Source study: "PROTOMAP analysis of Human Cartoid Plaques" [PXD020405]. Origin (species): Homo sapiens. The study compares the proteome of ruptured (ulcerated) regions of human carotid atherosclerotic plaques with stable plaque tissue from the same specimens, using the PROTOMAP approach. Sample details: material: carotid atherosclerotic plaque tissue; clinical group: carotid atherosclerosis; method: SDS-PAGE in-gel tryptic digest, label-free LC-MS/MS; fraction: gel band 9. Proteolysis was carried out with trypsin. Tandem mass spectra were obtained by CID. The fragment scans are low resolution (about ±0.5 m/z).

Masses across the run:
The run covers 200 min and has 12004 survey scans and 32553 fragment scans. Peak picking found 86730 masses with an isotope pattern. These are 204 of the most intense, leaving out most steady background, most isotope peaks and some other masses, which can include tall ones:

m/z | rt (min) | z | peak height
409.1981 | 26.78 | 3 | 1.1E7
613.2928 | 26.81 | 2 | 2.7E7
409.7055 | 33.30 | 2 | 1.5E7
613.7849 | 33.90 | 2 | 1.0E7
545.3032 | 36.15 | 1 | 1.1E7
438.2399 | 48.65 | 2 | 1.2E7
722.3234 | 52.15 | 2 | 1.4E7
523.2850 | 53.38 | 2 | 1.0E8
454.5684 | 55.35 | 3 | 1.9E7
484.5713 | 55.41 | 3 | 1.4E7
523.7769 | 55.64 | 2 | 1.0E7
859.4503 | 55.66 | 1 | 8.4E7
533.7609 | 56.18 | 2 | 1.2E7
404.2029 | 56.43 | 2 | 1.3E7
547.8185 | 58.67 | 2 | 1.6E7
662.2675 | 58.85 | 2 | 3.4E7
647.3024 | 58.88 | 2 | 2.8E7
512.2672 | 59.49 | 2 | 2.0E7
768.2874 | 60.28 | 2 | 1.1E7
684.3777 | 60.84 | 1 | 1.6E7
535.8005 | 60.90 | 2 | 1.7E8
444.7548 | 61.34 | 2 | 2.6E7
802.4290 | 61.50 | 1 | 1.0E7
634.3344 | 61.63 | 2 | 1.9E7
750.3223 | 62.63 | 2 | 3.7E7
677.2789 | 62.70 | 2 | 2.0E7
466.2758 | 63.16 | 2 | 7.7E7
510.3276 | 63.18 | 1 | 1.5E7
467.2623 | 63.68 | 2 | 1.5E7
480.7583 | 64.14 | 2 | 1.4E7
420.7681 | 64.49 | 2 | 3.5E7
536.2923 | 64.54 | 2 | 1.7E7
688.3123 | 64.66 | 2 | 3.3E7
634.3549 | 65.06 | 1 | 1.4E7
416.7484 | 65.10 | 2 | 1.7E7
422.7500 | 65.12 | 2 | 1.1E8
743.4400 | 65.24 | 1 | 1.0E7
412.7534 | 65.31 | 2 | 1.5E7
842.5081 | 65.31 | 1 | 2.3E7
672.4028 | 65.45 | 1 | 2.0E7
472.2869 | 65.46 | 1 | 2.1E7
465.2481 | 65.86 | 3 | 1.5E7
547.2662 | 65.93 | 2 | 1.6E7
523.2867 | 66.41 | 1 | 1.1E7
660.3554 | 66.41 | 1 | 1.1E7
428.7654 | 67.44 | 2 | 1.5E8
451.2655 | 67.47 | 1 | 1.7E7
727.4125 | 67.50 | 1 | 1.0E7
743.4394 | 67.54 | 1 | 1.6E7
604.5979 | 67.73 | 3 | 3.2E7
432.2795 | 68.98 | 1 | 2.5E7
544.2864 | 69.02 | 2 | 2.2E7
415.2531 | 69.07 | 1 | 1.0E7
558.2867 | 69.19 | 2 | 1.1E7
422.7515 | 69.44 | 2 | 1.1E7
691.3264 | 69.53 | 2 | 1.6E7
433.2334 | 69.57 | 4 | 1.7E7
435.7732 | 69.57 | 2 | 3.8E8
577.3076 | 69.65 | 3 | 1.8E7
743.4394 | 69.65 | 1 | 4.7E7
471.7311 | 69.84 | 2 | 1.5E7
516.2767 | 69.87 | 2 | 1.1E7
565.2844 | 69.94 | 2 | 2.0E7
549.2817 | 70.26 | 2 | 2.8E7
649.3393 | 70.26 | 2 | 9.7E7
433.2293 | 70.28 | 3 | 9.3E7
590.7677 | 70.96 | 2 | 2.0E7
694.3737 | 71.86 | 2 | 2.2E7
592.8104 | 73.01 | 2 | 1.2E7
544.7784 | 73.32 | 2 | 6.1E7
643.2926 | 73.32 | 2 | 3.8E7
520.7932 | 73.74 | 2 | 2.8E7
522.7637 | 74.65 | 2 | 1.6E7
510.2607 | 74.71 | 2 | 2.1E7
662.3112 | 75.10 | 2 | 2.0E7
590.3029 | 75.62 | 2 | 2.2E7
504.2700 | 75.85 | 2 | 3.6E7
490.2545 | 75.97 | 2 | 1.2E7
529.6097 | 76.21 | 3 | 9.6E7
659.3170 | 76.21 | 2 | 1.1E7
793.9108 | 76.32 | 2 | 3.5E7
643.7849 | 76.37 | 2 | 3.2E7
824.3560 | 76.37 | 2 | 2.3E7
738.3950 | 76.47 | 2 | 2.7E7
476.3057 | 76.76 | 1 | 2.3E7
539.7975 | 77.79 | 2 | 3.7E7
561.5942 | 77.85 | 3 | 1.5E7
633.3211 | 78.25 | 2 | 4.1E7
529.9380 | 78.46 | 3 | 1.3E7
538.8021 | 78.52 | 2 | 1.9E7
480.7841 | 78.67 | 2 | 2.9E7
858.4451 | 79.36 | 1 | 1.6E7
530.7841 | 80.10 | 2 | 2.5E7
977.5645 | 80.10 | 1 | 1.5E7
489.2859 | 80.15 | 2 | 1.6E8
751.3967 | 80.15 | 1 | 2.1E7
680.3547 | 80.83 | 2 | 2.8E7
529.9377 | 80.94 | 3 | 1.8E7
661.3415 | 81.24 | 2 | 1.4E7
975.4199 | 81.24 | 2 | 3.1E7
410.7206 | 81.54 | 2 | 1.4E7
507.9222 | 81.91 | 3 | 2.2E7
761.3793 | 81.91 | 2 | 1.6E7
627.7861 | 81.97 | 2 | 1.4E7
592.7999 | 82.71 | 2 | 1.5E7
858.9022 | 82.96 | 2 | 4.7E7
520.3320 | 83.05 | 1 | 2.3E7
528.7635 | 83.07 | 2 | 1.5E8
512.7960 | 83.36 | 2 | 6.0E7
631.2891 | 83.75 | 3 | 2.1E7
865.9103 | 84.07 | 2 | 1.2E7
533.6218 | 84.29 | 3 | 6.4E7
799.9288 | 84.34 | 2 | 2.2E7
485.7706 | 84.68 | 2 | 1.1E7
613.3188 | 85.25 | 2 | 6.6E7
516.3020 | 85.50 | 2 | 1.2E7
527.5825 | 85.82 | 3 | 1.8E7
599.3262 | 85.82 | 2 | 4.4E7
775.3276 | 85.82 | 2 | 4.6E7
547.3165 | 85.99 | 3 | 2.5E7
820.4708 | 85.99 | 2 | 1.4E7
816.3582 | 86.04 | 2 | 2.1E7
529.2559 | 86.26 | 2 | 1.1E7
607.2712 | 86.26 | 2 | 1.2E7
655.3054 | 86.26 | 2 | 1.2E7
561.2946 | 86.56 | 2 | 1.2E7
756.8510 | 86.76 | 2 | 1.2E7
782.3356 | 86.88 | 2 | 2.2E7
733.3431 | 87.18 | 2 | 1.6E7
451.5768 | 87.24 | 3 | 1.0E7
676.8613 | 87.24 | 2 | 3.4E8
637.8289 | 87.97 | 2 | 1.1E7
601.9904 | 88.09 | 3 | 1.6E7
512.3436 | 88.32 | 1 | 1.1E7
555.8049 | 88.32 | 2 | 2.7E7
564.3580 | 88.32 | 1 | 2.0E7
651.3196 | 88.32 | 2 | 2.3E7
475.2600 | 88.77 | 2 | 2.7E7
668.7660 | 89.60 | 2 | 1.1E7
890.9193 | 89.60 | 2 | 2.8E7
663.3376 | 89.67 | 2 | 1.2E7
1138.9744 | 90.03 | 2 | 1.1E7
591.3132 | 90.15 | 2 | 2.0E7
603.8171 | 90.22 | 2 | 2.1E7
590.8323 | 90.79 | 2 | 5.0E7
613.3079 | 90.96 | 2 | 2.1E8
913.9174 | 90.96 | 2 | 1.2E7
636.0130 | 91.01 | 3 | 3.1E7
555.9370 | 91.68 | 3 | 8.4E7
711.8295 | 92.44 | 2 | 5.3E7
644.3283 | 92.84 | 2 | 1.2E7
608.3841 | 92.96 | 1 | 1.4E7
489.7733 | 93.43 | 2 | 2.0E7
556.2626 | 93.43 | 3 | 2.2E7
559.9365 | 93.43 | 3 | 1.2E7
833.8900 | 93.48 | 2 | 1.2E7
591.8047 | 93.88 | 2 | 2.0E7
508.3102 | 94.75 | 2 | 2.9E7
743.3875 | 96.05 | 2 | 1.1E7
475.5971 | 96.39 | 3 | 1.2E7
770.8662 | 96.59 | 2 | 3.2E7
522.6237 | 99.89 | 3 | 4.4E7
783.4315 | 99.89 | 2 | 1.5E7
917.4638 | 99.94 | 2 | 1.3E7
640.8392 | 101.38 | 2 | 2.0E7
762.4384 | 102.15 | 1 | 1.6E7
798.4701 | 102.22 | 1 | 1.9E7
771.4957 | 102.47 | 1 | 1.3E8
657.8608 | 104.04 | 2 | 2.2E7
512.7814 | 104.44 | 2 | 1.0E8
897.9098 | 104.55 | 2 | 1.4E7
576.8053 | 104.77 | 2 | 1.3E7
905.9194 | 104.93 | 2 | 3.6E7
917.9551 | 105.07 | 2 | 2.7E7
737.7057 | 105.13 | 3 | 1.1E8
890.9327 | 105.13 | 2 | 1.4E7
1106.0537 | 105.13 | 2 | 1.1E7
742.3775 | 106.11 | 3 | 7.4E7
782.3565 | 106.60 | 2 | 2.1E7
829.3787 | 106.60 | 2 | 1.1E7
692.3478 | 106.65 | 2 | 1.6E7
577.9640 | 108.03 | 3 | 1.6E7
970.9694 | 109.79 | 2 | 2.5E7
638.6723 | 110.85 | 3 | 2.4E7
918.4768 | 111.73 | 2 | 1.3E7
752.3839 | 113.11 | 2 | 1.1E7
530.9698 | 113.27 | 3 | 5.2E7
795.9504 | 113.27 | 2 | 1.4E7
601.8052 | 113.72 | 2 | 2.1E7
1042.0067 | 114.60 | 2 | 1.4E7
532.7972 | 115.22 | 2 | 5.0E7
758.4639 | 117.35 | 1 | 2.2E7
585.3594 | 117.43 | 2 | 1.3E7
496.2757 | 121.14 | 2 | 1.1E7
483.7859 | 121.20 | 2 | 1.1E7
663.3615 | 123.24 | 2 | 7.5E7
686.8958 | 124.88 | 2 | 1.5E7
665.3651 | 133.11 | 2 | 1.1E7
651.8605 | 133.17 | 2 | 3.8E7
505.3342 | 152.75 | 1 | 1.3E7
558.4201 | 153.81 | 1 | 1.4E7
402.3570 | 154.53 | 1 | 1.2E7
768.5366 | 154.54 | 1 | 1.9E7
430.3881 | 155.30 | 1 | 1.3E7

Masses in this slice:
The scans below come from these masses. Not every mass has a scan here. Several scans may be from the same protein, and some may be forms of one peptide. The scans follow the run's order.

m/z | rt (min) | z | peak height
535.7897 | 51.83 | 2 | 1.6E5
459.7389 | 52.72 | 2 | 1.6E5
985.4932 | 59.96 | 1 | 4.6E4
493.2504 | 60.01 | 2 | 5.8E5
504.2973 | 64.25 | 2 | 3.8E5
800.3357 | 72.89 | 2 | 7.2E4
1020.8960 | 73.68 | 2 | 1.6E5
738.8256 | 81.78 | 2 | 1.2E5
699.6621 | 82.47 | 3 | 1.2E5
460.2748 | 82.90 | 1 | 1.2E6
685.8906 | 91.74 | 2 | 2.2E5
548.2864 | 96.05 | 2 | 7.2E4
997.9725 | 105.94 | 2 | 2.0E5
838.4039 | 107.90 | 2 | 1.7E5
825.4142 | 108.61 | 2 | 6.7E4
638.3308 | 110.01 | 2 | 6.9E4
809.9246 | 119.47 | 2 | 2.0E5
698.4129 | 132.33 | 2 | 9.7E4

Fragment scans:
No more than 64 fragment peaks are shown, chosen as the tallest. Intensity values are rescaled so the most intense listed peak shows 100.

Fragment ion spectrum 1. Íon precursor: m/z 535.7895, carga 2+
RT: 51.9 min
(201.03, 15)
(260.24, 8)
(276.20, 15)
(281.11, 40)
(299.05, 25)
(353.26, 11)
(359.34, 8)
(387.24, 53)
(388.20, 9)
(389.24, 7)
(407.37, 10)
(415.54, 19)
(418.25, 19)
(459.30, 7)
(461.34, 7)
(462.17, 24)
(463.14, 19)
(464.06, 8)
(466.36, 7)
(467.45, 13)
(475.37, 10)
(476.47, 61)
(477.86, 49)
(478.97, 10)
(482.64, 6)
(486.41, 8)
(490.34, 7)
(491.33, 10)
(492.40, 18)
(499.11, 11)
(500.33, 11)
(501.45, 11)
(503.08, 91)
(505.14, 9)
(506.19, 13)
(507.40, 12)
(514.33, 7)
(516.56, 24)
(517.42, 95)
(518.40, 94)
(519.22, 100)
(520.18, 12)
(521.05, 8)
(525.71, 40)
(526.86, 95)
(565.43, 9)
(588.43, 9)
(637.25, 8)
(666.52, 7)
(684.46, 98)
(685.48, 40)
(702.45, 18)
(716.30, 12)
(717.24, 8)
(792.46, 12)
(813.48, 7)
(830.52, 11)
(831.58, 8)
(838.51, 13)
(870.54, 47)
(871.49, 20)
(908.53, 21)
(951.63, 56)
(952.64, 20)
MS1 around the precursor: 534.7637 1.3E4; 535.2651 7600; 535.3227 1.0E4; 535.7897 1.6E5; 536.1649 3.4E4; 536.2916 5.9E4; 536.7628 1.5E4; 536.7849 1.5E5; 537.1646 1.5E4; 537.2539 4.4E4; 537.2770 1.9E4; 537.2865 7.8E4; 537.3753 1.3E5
Hits:
1. VTGEPKPEIT | 0.99
Labelled peaks:
| m/z | ion |
|---|---|
| 201.03 | b2 |
| 359.34 | a4 |
| 387.24 | b4 |
| 388.20 | b4 iso1 |
| 407.37 | y7++ |
| 459.30 | y4 |
| 466.36 | b5-H2O |
| 476.47 | b9++ |
| 486.41 | y9++ |
| 526.86 | parent-H2O++ |
| 666.52 | y6-H2O |
| 684.46 | y6 |
| 685.48 | y6 iso1 |
| 813.48 | y7 |
| 838.51 | b8 |
| 870.54 | y8 |
| 871.49 | y8 iso1 |
| 951.63 | b9 |
| 952.64 | b9 iso1 |

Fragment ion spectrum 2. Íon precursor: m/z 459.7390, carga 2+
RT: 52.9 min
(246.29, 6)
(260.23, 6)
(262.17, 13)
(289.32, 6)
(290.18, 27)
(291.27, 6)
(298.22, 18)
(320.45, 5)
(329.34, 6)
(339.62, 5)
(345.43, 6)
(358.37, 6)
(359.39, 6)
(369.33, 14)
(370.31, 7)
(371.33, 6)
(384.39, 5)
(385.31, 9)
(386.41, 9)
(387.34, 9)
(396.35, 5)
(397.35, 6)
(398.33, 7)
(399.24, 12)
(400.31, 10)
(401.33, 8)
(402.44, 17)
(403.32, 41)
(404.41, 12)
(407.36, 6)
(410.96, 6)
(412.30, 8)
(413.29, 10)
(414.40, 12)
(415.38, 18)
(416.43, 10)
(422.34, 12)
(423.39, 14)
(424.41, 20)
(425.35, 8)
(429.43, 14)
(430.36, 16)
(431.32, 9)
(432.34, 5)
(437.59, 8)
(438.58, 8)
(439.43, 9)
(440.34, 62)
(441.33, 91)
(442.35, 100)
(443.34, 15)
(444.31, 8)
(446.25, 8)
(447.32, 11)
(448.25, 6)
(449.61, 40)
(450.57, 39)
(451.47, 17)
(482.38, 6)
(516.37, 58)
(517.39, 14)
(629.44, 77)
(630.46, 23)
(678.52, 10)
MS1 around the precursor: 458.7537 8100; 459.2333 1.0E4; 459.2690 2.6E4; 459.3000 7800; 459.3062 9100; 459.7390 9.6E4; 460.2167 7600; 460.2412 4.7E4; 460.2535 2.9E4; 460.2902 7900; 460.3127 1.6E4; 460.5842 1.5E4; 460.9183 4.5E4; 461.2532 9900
Hits: unassigned

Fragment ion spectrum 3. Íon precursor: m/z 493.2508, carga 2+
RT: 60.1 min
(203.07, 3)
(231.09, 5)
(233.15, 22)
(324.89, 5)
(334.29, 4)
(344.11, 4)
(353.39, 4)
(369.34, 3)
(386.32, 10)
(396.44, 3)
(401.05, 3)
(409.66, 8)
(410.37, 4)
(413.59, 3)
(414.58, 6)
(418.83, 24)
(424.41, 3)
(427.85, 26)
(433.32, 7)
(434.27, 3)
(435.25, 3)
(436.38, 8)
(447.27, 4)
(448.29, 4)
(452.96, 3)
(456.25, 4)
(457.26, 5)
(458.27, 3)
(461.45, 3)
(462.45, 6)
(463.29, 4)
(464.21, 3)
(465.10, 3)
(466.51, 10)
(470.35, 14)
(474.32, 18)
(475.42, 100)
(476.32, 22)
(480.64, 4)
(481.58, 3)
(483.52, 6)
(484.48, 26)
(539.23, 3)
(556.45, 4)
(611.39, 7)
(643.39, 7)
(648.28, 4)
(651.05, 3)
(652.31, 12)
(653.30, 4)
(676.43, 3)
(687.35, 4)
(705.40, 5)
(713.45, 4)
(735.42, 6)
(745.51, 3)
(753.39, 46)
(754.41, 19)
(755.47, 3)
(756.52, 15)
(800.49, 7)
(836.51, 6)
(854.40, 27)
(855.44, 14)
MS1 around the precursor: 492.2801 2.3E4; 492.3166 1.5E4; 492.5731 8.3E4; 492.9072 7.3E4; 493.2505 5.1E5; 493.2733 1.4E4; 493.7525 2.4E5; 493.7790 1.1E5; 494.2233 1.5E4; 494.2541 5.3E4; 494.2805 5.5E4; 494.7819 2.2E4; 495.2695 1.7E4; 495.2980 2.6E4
Hits:
1. GGASEHITTL | 0.99
Labelled peaks:
| m/z | ion |
|---|---|
| 233.15 | y2 |
| 334.29 | y3 |
| 447.27 | y4 |
| 484.48 | parent-H2O++ |
| 539.23 | b6 |
| 652.31 | b7 |
| 653.30 | b7 iso1 |
| 713.45 | y6 |
| 735.42 | b8-H2O |
| 753.39 | b8 |
| 754.41 | b8 iso1 |
| 800.49 | y7 |
| 854.40 | b9 |
| 855.44 | b9 iso1 |

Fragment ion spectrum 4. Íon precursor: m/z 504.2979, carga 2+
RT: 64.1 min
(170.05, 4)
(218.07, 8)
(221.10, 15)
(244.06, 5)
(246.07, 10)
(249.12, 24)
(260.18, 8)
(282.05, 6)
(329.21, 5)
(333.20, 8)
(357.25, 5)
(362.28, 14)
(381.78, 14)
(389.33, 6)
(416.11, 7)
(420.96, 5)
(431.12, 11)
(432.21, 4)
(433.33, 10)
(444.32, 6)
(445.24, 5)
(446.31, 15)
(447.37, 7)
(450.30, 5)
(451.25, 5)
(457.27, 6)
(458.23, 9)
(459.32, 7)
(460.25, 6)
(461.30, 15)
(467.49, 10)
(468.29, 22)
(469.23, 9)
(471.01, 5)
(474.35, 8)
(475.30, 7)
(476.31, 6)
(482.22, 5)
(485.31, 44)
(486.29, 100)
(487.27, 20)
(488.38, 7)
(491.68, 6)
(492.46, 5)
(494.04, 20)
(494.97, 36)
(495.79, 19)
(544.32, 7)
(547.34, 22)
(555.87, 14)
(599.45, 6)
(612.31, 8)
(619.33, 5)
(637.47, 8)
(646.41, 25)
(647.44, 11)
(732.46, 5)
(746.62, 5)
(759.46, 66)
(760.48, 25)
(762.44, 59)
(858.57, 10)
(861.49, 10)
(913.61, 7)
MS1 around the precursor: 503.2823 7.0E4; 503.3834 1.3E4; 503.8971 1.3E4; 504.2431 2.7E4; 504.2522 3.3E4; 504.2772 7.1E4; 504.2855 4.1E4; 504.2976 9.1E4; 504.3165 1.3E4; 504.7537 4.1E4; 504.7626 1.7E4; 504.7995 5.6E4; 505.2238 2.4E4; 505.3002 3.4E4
Hits:
1. QFGKTLSVK | 0.95
Labelled peaks:
| m/z | ion |
|---|---|
| 246.07 | y2 |
| 381.78 | b7++ |
| 444.32 | b4-NH3 |
| 446.31 | y4 |
| 461.30 | b4 |
| 494.97 | parent-H2O++ |
| 544.32 | b5-H2O |
| 547.34 | y5 |
| 732.46 | y7 |
| 762.44 | b7 |
| 861.49 | b8 |

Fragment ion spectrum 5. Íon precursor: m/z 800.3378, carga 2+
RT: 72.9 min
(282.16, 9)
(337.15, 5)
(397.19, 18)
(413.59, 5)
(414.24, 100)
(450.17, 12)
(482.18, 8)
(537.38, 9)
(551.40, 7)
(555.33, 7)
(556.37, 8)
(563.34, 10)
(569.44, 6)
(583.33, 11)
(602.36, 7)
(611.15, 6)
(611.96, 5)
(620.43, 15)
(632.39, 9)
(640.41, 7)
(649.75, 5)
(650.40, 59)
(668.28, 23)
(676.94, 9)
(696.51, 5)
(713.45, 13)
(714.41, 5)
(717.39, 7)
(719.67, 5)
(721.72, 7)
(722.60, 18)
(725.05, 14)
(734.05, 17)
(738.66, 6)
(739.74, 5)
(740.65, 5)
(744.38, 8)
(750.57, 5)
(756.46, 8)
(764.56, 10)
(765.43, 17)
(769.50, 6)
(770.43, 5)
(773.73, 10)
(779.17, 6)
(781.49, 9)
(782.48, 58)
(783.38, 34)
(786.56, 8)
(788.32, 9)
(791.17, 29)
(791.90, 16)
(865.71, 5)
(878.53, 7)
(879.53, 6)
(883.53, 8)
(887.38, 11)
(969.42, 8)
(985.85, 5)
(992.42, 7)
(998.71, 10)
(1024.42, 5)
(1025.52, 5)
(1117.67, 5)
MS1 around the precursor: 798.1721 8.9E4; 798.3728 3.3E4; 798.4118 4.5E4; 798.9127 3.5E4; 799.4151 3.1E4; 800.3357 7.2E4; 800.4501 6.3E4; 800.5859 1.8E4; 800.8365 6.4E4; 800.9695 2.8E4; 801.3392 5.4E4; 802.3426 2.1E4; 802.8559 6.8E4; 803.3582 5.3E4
Hits:
1. (fo)-HGSYEDAVHSGALND | 0.40
2. HGS(fo)YEDAVHSGALND | 0.40
Labelled peaks, taking the likeliest candidate:
| m/z | ion |
|---|---|
| 282.16 | a3 |
| 414.24 | y4-H2O |
| 602.36 | b5 |
| 620.43 | b12++ |
| 676.94 | b13++ |
| 696.51 | y7-NH3 |
| 713.45 | y7 |
| 714.41 | y7 iso1 |
| 717.39 | b6 |
| 734.05 | b14++ |
| 788.32 | b7 |
| 883.53 | y9 |
| 887.38 | b8 |
| 998.71 | y10 |
| 1024.42 | b9 |

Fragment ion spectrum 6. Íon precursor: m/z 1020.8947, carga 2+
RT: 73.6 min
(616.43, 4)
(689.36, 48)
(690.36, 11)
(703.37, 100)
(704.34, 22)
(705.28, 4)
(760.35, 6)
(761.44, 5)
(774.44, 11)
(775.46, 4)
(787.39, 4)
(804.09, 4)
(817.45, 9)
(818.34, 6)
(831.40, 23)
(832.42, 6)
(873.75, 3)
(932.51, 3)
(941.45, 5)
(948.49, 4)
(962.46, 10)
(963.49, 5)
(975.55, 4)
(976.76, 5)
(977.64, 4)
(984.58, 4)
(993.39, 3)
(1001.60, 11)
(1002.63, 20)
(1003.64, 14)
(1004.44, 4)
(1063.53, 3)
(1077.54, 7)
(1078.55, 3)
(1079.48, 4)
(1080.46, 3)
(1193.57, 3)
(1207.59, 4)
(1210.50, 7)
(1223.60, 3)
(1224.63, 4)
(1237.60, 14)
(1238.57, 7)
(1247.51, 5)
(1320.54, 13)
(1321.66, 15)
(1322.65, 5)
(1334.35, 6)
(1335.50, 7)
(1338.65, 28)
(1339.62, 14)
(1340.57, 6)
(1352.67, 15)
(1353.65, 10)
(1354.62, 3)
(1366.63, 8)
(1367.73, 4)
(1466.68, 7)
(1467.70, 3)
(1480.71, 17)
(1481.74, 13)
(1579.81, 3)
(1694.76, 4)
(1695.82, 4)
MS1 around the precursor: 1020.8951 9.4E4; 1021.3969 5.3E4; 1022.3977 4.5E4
Hits:
1. SC(cam)VDVNEC(cam)DMGAPC(pam)EQR | 0.70
Labelled peaks:
| m/z | ion |
|---|---|
| 703.37 | y5 |
| 704.34 | y5 iso1 |
| 774.44 | y6 |
| 775.46 | y6 iso1 |
| 787.39 | b7-NH3 |
| 831.40 | y7 |
| 832.42 | y7 iso1 |
| 962.46 | y8 |
| 963.49 | y8 iso1 |
| 1077.54 | y9 |
| 1078.55 | y9 iso1 |
| 1079.48 | b9 |
| 1080.46 | b9 iso1 |
| 1193.57 | b10-NH3 |
| 1210.50 | b10 |
| 1237.60 | y10 |
| 1238.57 | y10 iso1 |
| 1320.54 | b12-H2O |
| 1321.66 | b12-NH3 |
| 1322.65 | b12-NH3 iso1 |
| 1338.65 | b12 |
| 1339.62 | b12 iso1 |
| 1366.63 | y11 |
| 1367.73 | y11 iso1 |
| 1480.71 | y12 |
| 1481.74 | y12 iso1 |
| 1579.81 | y13 |
| 1694.76 | y14 |
| 1695.82 | y14 iso1 |

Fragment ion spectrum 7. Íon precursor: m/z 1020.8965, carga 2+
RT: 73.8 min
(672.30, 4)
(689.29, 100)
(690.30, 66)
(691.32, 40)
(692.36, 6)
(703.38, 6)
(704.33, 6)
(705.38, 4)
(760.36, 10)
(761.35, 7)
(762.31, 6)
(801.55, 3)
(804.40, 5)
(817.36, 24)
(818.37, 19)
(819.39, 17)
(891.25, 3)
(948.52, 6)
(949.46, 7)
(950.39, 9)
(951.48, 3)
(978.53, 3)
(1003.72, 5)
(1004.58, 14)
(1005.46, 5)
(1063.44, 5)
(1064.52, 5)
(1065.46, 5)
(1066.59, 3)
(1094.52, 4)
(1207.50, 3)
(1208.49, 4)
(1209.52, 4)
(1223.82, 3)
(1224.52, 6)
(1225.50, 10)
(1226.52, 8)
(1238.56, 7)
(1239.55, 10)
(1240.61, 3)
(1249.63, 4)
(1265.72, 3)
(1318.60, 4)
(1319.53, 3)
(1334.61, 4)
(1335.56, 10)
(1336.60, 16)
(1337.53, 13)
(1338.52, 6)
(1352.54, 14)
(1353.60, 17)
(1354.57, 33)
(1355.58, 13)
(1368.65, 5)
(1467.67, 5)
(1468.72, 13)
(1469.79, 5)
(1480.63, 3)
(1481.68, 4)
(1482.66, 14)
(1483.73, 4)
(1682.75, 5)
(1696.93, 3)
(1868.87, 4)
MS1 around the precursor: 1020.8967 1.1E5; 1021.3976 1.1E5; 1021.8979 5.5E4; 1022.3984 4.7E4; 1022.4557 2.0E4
Hits: unknown

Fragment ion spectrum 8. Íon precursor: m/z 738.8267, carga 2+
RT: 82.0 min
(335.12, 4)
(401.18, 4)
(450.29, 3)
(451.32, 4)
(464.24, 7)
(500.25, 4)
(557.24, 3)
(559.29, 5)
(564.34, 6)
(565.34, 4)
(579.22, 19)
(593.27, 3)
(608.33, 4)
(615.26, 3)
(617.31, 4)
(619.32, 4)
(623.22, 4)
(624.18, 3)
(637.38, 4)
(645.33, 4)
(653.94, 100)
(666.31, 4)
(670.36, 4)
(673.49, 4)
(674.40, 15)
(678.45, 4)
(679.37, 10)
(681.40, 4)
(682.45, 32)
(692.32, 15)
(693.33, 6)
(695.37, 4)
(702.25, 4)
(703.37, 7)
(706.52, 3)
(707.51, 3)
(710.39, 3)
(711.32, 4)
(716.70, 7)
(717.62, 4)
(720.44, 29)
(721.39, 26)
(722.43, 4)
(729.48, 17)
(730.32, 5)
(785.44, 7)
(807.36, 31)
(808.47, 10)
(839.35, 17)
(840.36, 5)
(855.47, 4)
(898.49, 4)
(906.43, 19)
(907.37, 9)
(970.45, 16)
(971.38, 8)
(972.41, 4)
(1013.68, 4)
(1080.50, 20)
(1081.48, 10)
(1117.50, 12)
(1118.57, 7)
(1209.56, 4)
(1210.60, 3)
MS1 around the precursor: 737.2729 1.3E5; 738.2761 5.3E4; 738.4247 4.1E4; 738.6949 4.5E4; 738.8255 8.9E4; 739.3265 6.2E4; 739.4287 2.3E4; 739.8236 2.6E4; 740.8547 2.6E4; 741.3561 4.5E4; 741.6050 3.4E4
Hits:
1. IGPEC(pam)VDIDEC(cam)R | 0.75
Labelled peaks:
| m/z | ion |
|---|---|
| 335.12 | y2 |
| 464.24 | y3 |
| 579.22 | y4 |
| 653.94 | y10++ |
| 670.36 | b6 |
| 674.40 | y5-H2O |
| 682.45 | y11++ |
| 692.32 | y5 |
| 693.33 | y5 iso1 |
| 785.44 | b7 |
| 807.36 | y6 |
| 808.47 | y6 iso1 |
| 898.49 | b8 |
| 906.43 | y7 |
| 907.37 | y7 iso1 |
| 1080.50 | y8 |
| 1081.48 | y8 iso1 |
| 1209.56 | y9 |
| 1210.60 | y9 iso1 |

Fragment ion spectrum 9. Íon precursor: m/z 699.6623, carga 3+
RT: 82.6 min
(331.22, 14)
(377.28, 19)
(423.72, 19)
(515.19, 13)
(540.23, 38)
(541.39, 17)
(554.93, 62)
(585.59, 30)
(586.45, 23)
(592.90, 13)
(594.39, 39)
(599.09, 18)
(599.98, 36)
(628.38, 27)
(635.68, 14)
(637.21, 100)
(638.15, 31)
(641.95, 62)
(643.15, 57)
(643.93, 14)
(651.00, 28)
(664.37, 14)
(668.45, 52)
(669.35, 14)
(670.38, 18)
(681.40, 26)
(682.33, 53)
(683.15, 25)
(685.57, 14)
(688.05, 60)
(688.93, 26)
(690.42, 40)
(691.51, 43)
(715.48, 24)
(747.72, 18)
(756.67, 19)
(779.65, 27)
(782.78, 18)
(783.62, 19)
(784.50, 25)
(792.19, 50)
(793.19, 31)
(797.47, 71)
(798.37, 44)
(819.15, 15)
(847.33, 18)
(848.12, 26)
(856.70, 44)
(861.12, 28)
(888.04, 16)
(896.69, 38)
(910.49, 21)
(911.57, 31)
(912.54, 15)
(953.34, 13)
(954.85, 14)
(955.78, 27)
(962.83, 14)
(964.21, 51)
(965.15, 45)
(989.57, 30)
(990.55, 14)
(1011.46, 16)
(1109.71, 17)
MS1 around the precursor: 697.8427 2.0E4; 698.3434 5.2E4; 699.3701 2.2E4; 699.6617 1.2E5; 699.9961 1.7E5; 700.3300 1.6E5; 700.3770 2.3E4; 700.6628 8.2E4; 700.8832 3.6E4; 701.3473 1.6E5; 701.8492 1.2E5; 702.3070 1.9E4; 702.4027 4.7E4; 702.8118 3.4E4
Hits:
1. AVSQEADKC(cam)PTLEQYAMR | 0.99
Labelled peaks:
| m/z | ion |
|---|---|
| 377.28 | y3 |
| 515.19 | b5 |
| 540.23 | y4 |
| 541.39 | y4 iso1 |
| 554.93 | y9++ |
| 594.39 | b11++ |
| 651.00 | b12++ |
| 668.45 | y5 |
| 669.35 | y5 iso1 |
| 715.48 | b13++ |
| 756.67 | y12++ |
| 779.65 | b14++ |
| 792.19 | y13++ |
| 797.47 | y6 |
| 798.37 | y6 iso1 |
| 856.70 | y14++ |
| 861.12 | b15++ |
| 896.69 | b16++ |
| 910.49 | y7 |
| 964.21 | y16++ |
| 989.57 | b9 |
| 990.55 | b9 iso1 |
| 1011.46 | y8 |

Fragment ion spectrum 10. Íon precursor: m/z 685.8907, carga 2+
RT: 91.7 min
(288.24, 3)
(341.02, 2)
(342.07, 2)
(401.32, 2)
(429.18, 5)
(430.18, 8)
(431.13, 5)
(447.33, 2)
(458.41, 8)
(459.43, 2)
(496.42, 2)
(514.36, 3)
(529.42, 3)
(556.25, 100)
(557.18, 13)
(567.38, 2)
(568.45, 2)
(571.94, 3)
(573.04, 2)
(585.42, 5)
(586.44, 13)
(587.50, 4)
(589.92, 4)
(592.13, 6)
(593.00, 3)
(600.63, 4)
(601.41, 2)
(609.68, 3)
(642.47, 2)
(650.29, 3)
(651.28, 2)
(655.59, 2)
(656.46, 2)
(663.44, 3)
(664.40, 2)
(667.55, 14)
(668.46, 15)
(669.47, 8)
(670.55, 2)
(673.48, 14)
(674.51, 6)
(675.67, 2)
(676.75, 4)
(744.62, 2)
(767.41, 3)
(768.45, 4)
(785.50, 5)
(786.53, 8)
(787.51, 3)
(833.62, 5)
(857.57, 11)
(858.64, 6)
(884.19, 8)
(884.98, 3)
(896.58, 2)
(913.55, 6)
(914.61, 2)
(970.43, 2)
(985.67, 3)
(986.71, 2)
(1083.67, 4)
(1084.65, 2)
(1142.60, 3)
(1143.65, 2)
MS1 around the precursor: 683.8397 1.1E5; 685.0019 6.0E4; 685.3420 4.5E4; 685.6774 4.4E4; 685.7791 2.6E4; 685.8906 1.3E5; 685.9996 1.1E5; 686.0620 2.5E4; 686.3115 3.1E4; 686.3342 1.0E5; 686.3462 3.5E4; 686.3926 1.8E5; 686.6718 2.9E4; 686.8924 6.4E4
Hits:
1. AVNTQALSGAGILR | 0.99
Labelled peaks:
| m/z | ion |
|---|---|
| 288.24 | y2 |
| 401.32 | y3 |
| 458.41 | y4 |
| 459.43 | y4 iso1 |
| 496.42 | b5-H2O |
| 514.36 | b5 |
| 529.42 | y5 |
| 567.38 | b6-H2O |
| 585.42 | b6 |
| 586.44 | y6 |
| 587.50 | y6 iso1 |
| 673.48 | y7 |
| 674.51 | y7 iso1 |
| 767.41 | b8-H2O |
| 785.50 | b8 |
| 786.53 | y8 |
| 787.51 | y8 iso1 |
| 857.57 | y9 |
| 858.64 | y9 iso1 |
| 896.58 | b10-NH3 |
| 913.55 | b10 |
| 914.61 | b10 iso1 |
| 985.67 | y10 |
| 1083.67 | b12 |
| 1084.65 | b12 iso1 |

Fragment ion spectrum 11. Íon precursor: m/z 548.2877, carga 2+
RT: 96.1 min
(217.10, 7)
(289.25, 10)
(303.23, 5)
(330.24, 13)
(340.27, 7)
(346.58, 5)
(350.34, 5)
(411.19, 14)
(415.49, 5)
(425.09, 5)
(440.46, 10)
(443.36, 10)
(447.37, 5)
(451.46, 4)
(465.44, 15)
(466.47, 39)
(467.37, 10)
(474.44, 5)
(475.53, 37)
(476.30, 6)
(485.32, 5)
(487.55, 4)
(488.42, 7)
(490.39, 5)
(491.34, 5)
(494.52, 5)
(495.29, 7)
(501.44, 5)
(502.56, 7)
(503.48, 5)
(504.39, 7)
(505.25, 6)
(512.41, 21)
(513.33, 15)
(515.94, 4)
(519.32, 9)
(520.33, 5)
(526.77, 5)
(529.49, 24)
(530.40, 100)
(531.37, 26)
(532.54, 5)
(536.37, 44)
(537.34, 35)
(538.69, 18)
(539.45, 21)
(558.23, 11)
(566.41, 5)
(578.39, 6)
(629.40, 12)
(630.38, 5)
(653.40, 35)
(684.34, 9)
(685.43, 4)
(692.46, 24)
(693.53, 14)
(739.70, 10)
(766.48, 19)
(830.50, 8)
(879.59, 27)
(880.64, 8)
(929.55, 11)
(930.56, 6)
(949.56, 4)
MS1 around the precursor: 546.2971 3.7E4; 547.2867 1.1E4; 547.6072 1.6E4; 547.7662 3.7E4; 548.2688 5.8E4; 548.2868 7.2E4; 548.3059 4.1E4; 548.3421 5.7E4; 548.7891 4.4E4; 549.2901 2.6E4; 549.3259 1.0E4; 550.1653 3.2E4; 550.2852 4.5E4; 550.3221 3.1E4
Hits:
1. SELLSDYIR | 0.99
Labelled peaks:
| m/z | ion |
|---|---|
| 217.10 | b2 |
| 330.24 | b3 |
| 440.46 | y7++ |
| 443.36 | b4 |
| 451.46 | y3 |
| 512.41 | b5-H2O |
| 530.40 | b5 |
| 531.37 | b5 iso1 |
| 539.45 | parent-H2O++ |
| 566.41 | y4 |
| 653.40 | y5 |
| 766.48 | y6 |
| 879.59 | y7 |
| 880.64 | y7 iso1 |

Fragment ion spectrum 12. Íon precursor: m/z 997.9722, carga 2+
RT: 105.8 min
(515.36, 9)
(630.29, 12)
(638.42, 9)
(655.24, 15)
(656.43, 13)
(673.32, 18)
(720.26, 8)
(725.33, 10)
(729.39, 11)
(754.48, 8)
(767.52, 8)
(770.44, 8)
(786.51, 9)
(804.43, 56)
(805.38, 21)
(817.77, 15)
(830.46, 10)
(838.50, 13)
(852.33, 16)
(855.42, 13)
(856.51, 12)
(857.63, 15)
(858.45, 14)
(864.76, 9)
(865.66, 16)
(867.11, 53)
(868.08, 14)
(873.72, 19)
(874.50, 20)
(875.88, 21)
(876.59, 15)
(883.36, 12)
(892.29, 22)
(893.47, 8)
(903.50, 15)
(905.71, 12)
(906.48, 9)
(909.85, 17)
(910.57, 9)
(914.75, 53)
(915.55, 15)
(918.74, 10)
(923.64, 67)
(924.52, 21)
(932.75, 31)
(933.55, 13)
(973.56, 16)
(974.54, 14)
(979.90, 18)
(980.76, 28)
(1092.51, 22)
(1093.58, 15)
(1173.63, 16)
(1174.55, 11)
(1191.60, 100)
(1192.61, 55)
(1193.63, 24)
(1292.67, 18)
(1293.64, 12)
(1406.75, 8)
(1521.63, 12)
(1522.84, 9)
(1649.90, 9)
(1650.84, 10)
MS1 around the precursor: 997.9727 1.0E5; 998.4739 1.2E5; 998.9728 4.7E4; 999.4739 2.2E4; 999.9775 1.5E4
Hits:
1. MMVDKDGDVTVTNDGATIL | 0.99
Labelled peaks:
| m/z | ion |
|---|---|
| 720.26 | b6 |
| 804.43 | y8 |
| 805.38 | y8 iso1 |
| 867.11 | y17++ |
| 892.29 | b8 |
| 893.47 | b8 iso1 |
| 903.50 | y9 |
| 923.64 | y18-H2O++ or b18-H2O++ |
| 932.75 | y18++ or b18++ |
| 1092.51 | b10 |
| 1093.58 | b10 iso1 |
| 1173.63 | b11-H2O |
| 1191.60 | b11 |
| 1192.61 | b11 iso1 |
| 1292.67 | b12 |
| 1293.64 | b12 iso1 |
| 1406.75 | b13 |
| 1521.63 | b14 |
| 1649.90 | b16 |
| 1650.84 | b16 iso1 |

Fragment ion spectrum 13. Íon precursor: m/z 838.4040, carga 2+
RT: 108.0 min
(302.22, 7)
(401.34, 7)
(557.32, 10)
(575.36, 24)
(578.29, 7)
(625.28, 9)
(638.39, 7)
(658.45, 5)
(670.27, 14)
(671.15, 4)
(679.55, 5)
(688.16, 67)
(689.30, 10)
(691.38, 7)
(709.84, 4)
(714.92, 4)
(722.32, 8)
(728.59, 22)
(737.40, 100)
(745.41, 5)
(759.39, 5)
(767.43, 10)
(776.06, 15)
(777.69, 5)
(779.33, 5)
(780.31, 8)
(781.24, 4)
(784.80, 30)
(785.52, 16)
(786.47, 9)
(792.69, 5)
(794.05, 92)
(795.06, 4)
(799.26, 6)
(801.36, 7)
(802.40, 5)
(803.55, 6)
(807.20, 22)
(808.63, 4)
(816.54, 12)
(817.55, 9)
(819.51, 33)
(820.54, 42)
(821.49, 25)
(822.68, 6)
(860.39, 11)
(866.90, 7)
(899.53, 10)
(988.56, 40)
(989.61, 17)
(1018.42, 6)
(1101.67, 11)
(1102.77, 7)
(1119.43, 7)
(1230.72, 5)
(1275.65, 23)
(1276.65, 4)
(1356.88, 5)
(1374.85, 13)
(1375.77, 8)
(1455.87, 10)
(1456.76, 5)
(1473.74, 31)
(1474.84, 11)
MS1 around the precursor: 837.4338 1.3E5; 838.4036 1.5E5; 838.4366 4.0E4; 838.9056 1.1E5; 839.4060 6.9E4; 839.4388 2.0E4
Hits:
1. SQDDEIGDGTTGVVVLA | 0.99
Labelled peaks:
| m/z | ion |
|---|---|
| 302.22 | y3 |
| 401.34 | y4 |
| 557.32 | b5-H2O or y6 |
| 575.36 | b5 |
| 658.45 | y7 |
| 670.27 | b6-H2O |
| 671.15 | b6-H2O iso1 |
| 688.16 | b6 |
| 689.30 | b6 iso1 |
| 745.41 | b7 |
| 759.39 | y8 |
| 816.54 | y9 |
| 860.39 | b8 |
| 899.53 | b9-H2O |
| 988.56 | y11 |
| 989.61 | y11 iso1 |
| 1018.42 | b10 |
| 1101.67 | y12 |
| 1102.77 | y12 iso1 |
| 1119.43 | b11 |
| 1230.72 | y13 |
| 1275.65 | b13 |
| 1276.65 | b13 iso1 |
| 1473.74 | b15 |
| 1474.84 | b15 iso1 |

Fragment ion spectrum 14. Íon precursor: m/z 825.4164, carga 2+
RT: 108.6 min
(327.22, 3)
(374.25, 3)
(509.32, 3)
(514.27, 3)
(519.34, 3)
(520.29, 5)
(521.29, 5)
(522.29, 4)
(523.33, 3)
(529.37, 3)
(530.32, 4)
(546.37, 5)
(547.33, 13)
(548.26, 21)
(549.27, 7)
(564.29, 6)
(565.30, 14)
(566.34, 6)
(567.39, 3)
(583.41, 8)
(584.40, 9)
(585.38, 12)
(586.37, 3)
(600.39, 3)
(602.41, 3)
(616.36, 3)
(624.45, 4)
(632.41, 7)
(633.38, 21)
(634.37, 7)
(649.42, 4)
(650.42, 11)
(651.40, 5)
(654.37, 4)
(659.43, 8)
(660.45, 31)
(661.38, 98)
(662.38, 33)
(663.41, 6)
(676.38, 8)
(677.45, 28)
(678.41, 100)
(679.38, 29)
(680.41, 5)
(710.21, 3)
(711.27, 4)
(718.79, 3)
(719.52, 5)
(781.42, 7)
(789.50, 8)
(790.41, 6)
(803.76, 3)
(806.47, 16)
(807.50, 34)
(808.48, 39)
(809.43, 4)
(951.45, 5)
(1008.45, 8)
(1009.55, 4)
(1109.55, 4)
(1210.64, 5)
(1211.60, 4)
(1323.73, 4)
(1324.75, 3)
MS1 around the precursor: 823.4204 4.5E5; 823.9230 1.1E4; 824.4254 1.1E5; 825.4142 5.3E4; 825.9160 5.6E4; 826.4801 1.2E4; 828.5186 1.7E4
Hits:
1. NVILTTGGIDDMC(cam)LK | 0.80
Labelled peaks:
| m/z | ion |
|---|---|
| 327.22 | b3 |
| 624.45 | b6-H2O |
| 781.42 | y6 |
| 951.45 | y8 |
| 1008.45 | y9 |
| 1009.55 | y9 iso1 |
| 1109.55 | y10 |
| 1210.64 | y11 |
| 1211.60 | y11 iso1 |
| 1323.73 | y12 |
| 1324.75 | y12 iso1 |

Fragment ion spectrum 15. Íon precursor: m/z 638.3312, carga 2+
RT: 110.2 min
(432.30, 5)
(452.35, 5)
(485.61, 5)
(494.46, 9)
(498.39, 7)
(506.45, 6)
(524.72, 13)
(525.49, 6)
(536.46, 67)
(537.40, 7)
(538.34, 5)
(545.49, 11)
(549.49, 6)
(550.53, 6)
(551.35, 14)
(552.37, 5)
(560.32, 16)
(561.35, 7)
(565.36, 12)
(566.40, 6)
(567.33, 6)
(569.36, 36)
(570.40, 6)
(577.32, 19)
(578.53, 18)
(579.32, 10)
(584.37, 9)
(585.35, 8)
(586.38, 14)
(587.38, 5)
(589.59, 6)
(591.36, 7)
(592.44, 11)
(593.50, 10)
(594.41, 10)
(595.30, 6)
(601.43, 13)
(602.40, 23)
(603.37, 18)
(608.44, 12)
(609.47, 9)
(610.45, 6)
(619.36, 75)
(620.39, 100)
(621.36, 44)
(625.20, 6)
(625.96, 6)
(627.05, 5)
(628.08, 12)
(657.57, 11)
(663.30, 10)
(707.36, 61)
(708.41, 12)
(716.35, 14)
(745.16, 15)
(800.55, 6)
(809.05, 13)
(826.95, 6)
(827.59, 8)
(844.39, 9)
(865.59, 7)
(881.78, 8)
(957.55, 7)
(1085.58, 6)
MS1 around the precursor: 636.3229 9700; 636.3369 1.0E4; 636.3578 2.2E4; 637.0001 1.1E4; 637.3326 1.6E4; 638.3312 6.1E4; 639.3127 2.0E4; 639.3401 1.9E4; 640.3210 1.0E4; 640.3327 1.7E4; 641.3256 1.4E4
Hits:
1. SVPADVFQIQAT | 0.80
Labelled peaks:
| m/z | ion |
|---|---|
| 432.30 | y4 |
| 452.35 | b5-H2O |
| 551.35 | b6-H2O |
| 552.37 | b6-H2O iso1 |
| 560.32 | y5 |
| 561.35 | y5 iso1 |
| 569.36 | b6 |
| 570.40 | b6 iso1 |
| 707.36 | y6 |
| 708.41 | y6 iso1 |
| 716.35 | b7 |
| 844.39 | b8 |
| 957.55 | b9 |
| 1085.58 | b10 |

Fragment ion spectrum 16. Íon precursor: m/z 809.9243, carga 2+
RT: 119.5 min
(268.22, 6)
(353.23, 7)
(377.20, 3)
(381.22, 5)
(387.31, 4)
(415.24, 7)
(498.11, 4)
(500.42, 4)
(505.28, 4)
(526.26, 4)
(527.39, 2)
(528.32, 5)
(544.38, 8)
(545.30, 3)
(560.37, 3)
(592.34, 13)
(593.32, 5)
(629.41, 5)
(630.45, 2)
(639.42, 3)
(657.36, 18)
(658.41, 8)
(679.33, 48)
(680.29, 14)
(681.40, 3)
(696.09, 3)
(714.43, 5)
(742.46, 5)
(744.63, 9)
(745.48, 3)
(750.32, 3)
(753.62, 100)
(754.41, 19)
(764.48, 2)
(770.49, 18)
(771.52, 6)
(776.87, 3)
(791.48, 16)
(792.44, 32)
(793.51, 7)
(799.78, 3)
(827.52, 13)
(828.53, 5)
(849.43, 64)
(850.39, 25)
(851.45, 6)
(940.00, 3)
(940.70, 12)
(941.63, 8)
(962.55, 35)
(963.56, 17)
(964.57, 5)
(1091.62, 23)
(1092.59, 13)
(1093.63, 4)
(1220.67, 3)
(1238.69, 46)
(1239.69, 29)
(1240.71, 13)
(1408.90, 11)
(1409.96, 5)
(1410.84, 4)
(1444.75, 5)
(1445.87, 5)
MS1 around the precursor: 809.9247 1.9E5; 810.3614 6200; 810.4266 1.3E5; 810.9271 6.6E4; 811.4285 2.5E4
Hits:
1. IPGIFELGISSQSDR | 0.99
Labelled peaks:
| m/z | ion |
|---|---|
| 268.22 | b3 |
| 353.23 | a4 |
| 377.20 | y3 |
| 381.22 | b4 |
| 500.42 | a5 |
| 505.28 | y4 |
| 528.32 | b5 |
| 592.34 | y5 |
| 593.32 | y5 iso1 |
| 629.41 | a6 |
| 639.42 | b6-H2O |
| 657.36 | b6 |
| 658.41 | b6 iso1 |
| 679.33 | y6 |
| 680.29 | y6 iso1 |
| 742.46 | a7 |
| 744.63 | y14-H2O++ |
| 753.62 | y14++ |
| 770.49 | b7 |
| 771.52 | b7 iso1 |
| 792.44 | y7 |
| 793.51 | y7 iso1 |
| 827.52 | b8 |
| 828.53 | b8 iso1 |
| 849.43 | y8 |
| 850.39 | y8 iso1 |
| 940.70 | b9 |
| 941.63 | b9 iso1 |
| 962.55 | y9 |
| 963.56 | y9 iso1 |
| 1091.62 | y10 |
| 1092.59 | y10 iso1 |
| 1220.67 | y11-H2O |
| 1238.69 | y11 |
| 1239.69 | y11 iso1 |
| 1408.90 | y13 |
| 1409.96 | y13 iso1 |
| 1444.75 | b14 |

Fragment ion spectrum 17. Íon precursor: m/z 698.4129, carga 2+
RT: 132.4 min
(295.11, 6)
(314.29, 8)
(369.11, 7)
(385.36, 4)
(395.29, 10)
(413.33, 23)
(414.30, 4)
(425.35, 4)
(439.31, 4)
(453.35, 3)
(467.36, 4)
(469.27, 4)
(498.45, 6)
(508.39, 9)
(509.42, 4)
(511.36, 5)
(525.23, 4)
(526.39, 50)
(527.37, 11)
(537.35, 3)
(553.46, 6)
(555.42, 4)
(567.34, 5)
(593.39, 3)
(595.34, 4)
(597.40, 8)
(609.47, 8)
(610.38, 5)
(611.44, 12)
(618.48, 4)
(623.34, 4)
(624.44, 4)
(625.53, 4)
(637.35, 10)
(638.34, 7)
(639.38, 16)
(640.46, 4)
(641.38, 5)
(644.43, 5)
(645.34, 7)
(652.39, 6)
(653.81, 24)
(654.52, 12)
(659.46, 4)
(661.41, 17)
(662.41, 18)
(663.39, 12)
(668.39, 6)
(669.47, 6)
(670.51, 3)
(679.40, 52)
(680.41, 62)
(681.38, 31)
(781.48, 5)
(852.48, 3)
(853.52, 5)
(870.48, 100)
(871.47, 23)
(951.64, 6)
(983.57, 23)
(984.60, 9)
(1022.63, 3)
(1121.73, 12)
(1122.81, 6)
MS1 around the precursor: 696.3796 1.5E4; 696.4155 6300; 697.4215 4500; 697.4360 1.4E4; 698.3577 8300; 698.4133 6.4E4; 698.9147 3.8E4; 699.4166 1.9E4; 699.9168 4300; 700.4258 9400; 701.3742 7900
Hits:
1. SLLVIPNTLAVNAA | 0.99
Labelled peaks:
| m/z | ion |
|---|---|
| 314.29 | b3 |
| 385.36 | a4 |
| 395.29 | b4-H2O |
| 413.33 | b4 |
| 414.30 | b4 iso1 |
| 498.45 | a5 |
| 508.39 | b5-H2O |
| 509.42 | b5-H2O iso1 |
| 526.39 | b5 |
| 527.37 | b5 iso1 |
| 641.38 | y7-H2O |
| 659.46 | y7 |
| 852.48 | y9-H2O |
| 853.52 | y9-NH3 |
| 870.48 | y9 |
| 871.47 | y9 iso1 |
| 951.64 | b9 |
| 983.57 | y10 |
| 984.60 | y10 iso1 |
| 1022.63 | b10 |
| 1121.73 | b11 |
| 1122.81 | b11 iso1 |

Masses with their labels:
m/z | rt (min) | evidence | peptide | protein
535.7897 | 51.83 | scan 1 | VTGEPKPEIT | NEXN
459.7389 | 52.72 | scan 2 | unlabelled | -
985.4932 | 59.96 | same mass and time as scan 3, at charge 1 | GGASEHITTL | C8B
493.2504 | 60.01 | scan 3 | GGASEHITTL | C8B
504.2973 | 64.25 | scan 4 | QFGKTLSVK | PABPC4
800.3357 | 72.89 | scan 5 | (fo)-HGSYEDAVHSGALND (only a guess) | TCP1, if the peptide is right
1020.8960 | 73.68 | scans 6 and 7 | SC(cam)VDVNEC(cam)DMGAPC(pam)EQR (uncertain) | EFEMP2, if the peptide is right
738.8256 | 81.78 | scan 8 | IGPEC(pam)VDIDEC(cam)R (uncertain) | EFEMP2, if the peptide is right
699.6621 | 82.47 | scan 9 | AVSQEADKC(cam)PTLEQYAMR | CCT5
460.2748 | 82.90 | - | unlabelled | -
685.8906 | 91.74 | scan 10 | AVNTQALSGAGILR | SNX2
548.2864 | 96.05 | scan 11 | SELLSDYIR | SNX2
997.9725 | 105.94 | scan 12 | MMVDKDGDVTVTNDGATIL | CCT5
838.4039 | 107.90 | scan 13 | SQDDEIGDGTTGVVVLA | CCT5
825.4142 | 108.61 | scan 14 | NVILTTGGIDDMC(cam)LK (uncertain) | TCP1, if the peptide is right
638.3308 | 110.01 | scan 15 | SVPADVFQIQAT (uncertain) | EFEMP2, if the peptide is right
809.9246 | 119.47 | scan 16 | IPGIFELGISSQSDR | C8B
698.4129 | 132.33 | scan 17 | SLLVIPNTLAVNAA | TCP1

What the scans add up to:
- Scans 3 and 16: 2 peptides of Complement component C8 beta chain (C8B, P07358). These scans cover residues 260-274 and 429-438 of its 591 residues.
- Scans 9, 12 and 13: 3 peptides of T-complex protein 1 subunit epsilon (CCT5, P48643). These scans cover residues 60-78, 97-113 and 432-449 of its 541 residues.
- Scans 10 and 11: 2 peptides of Sorting nexin-2 (SNX2, O60749). These scans cover residues 270-283 and 390-398 of its 519 residues.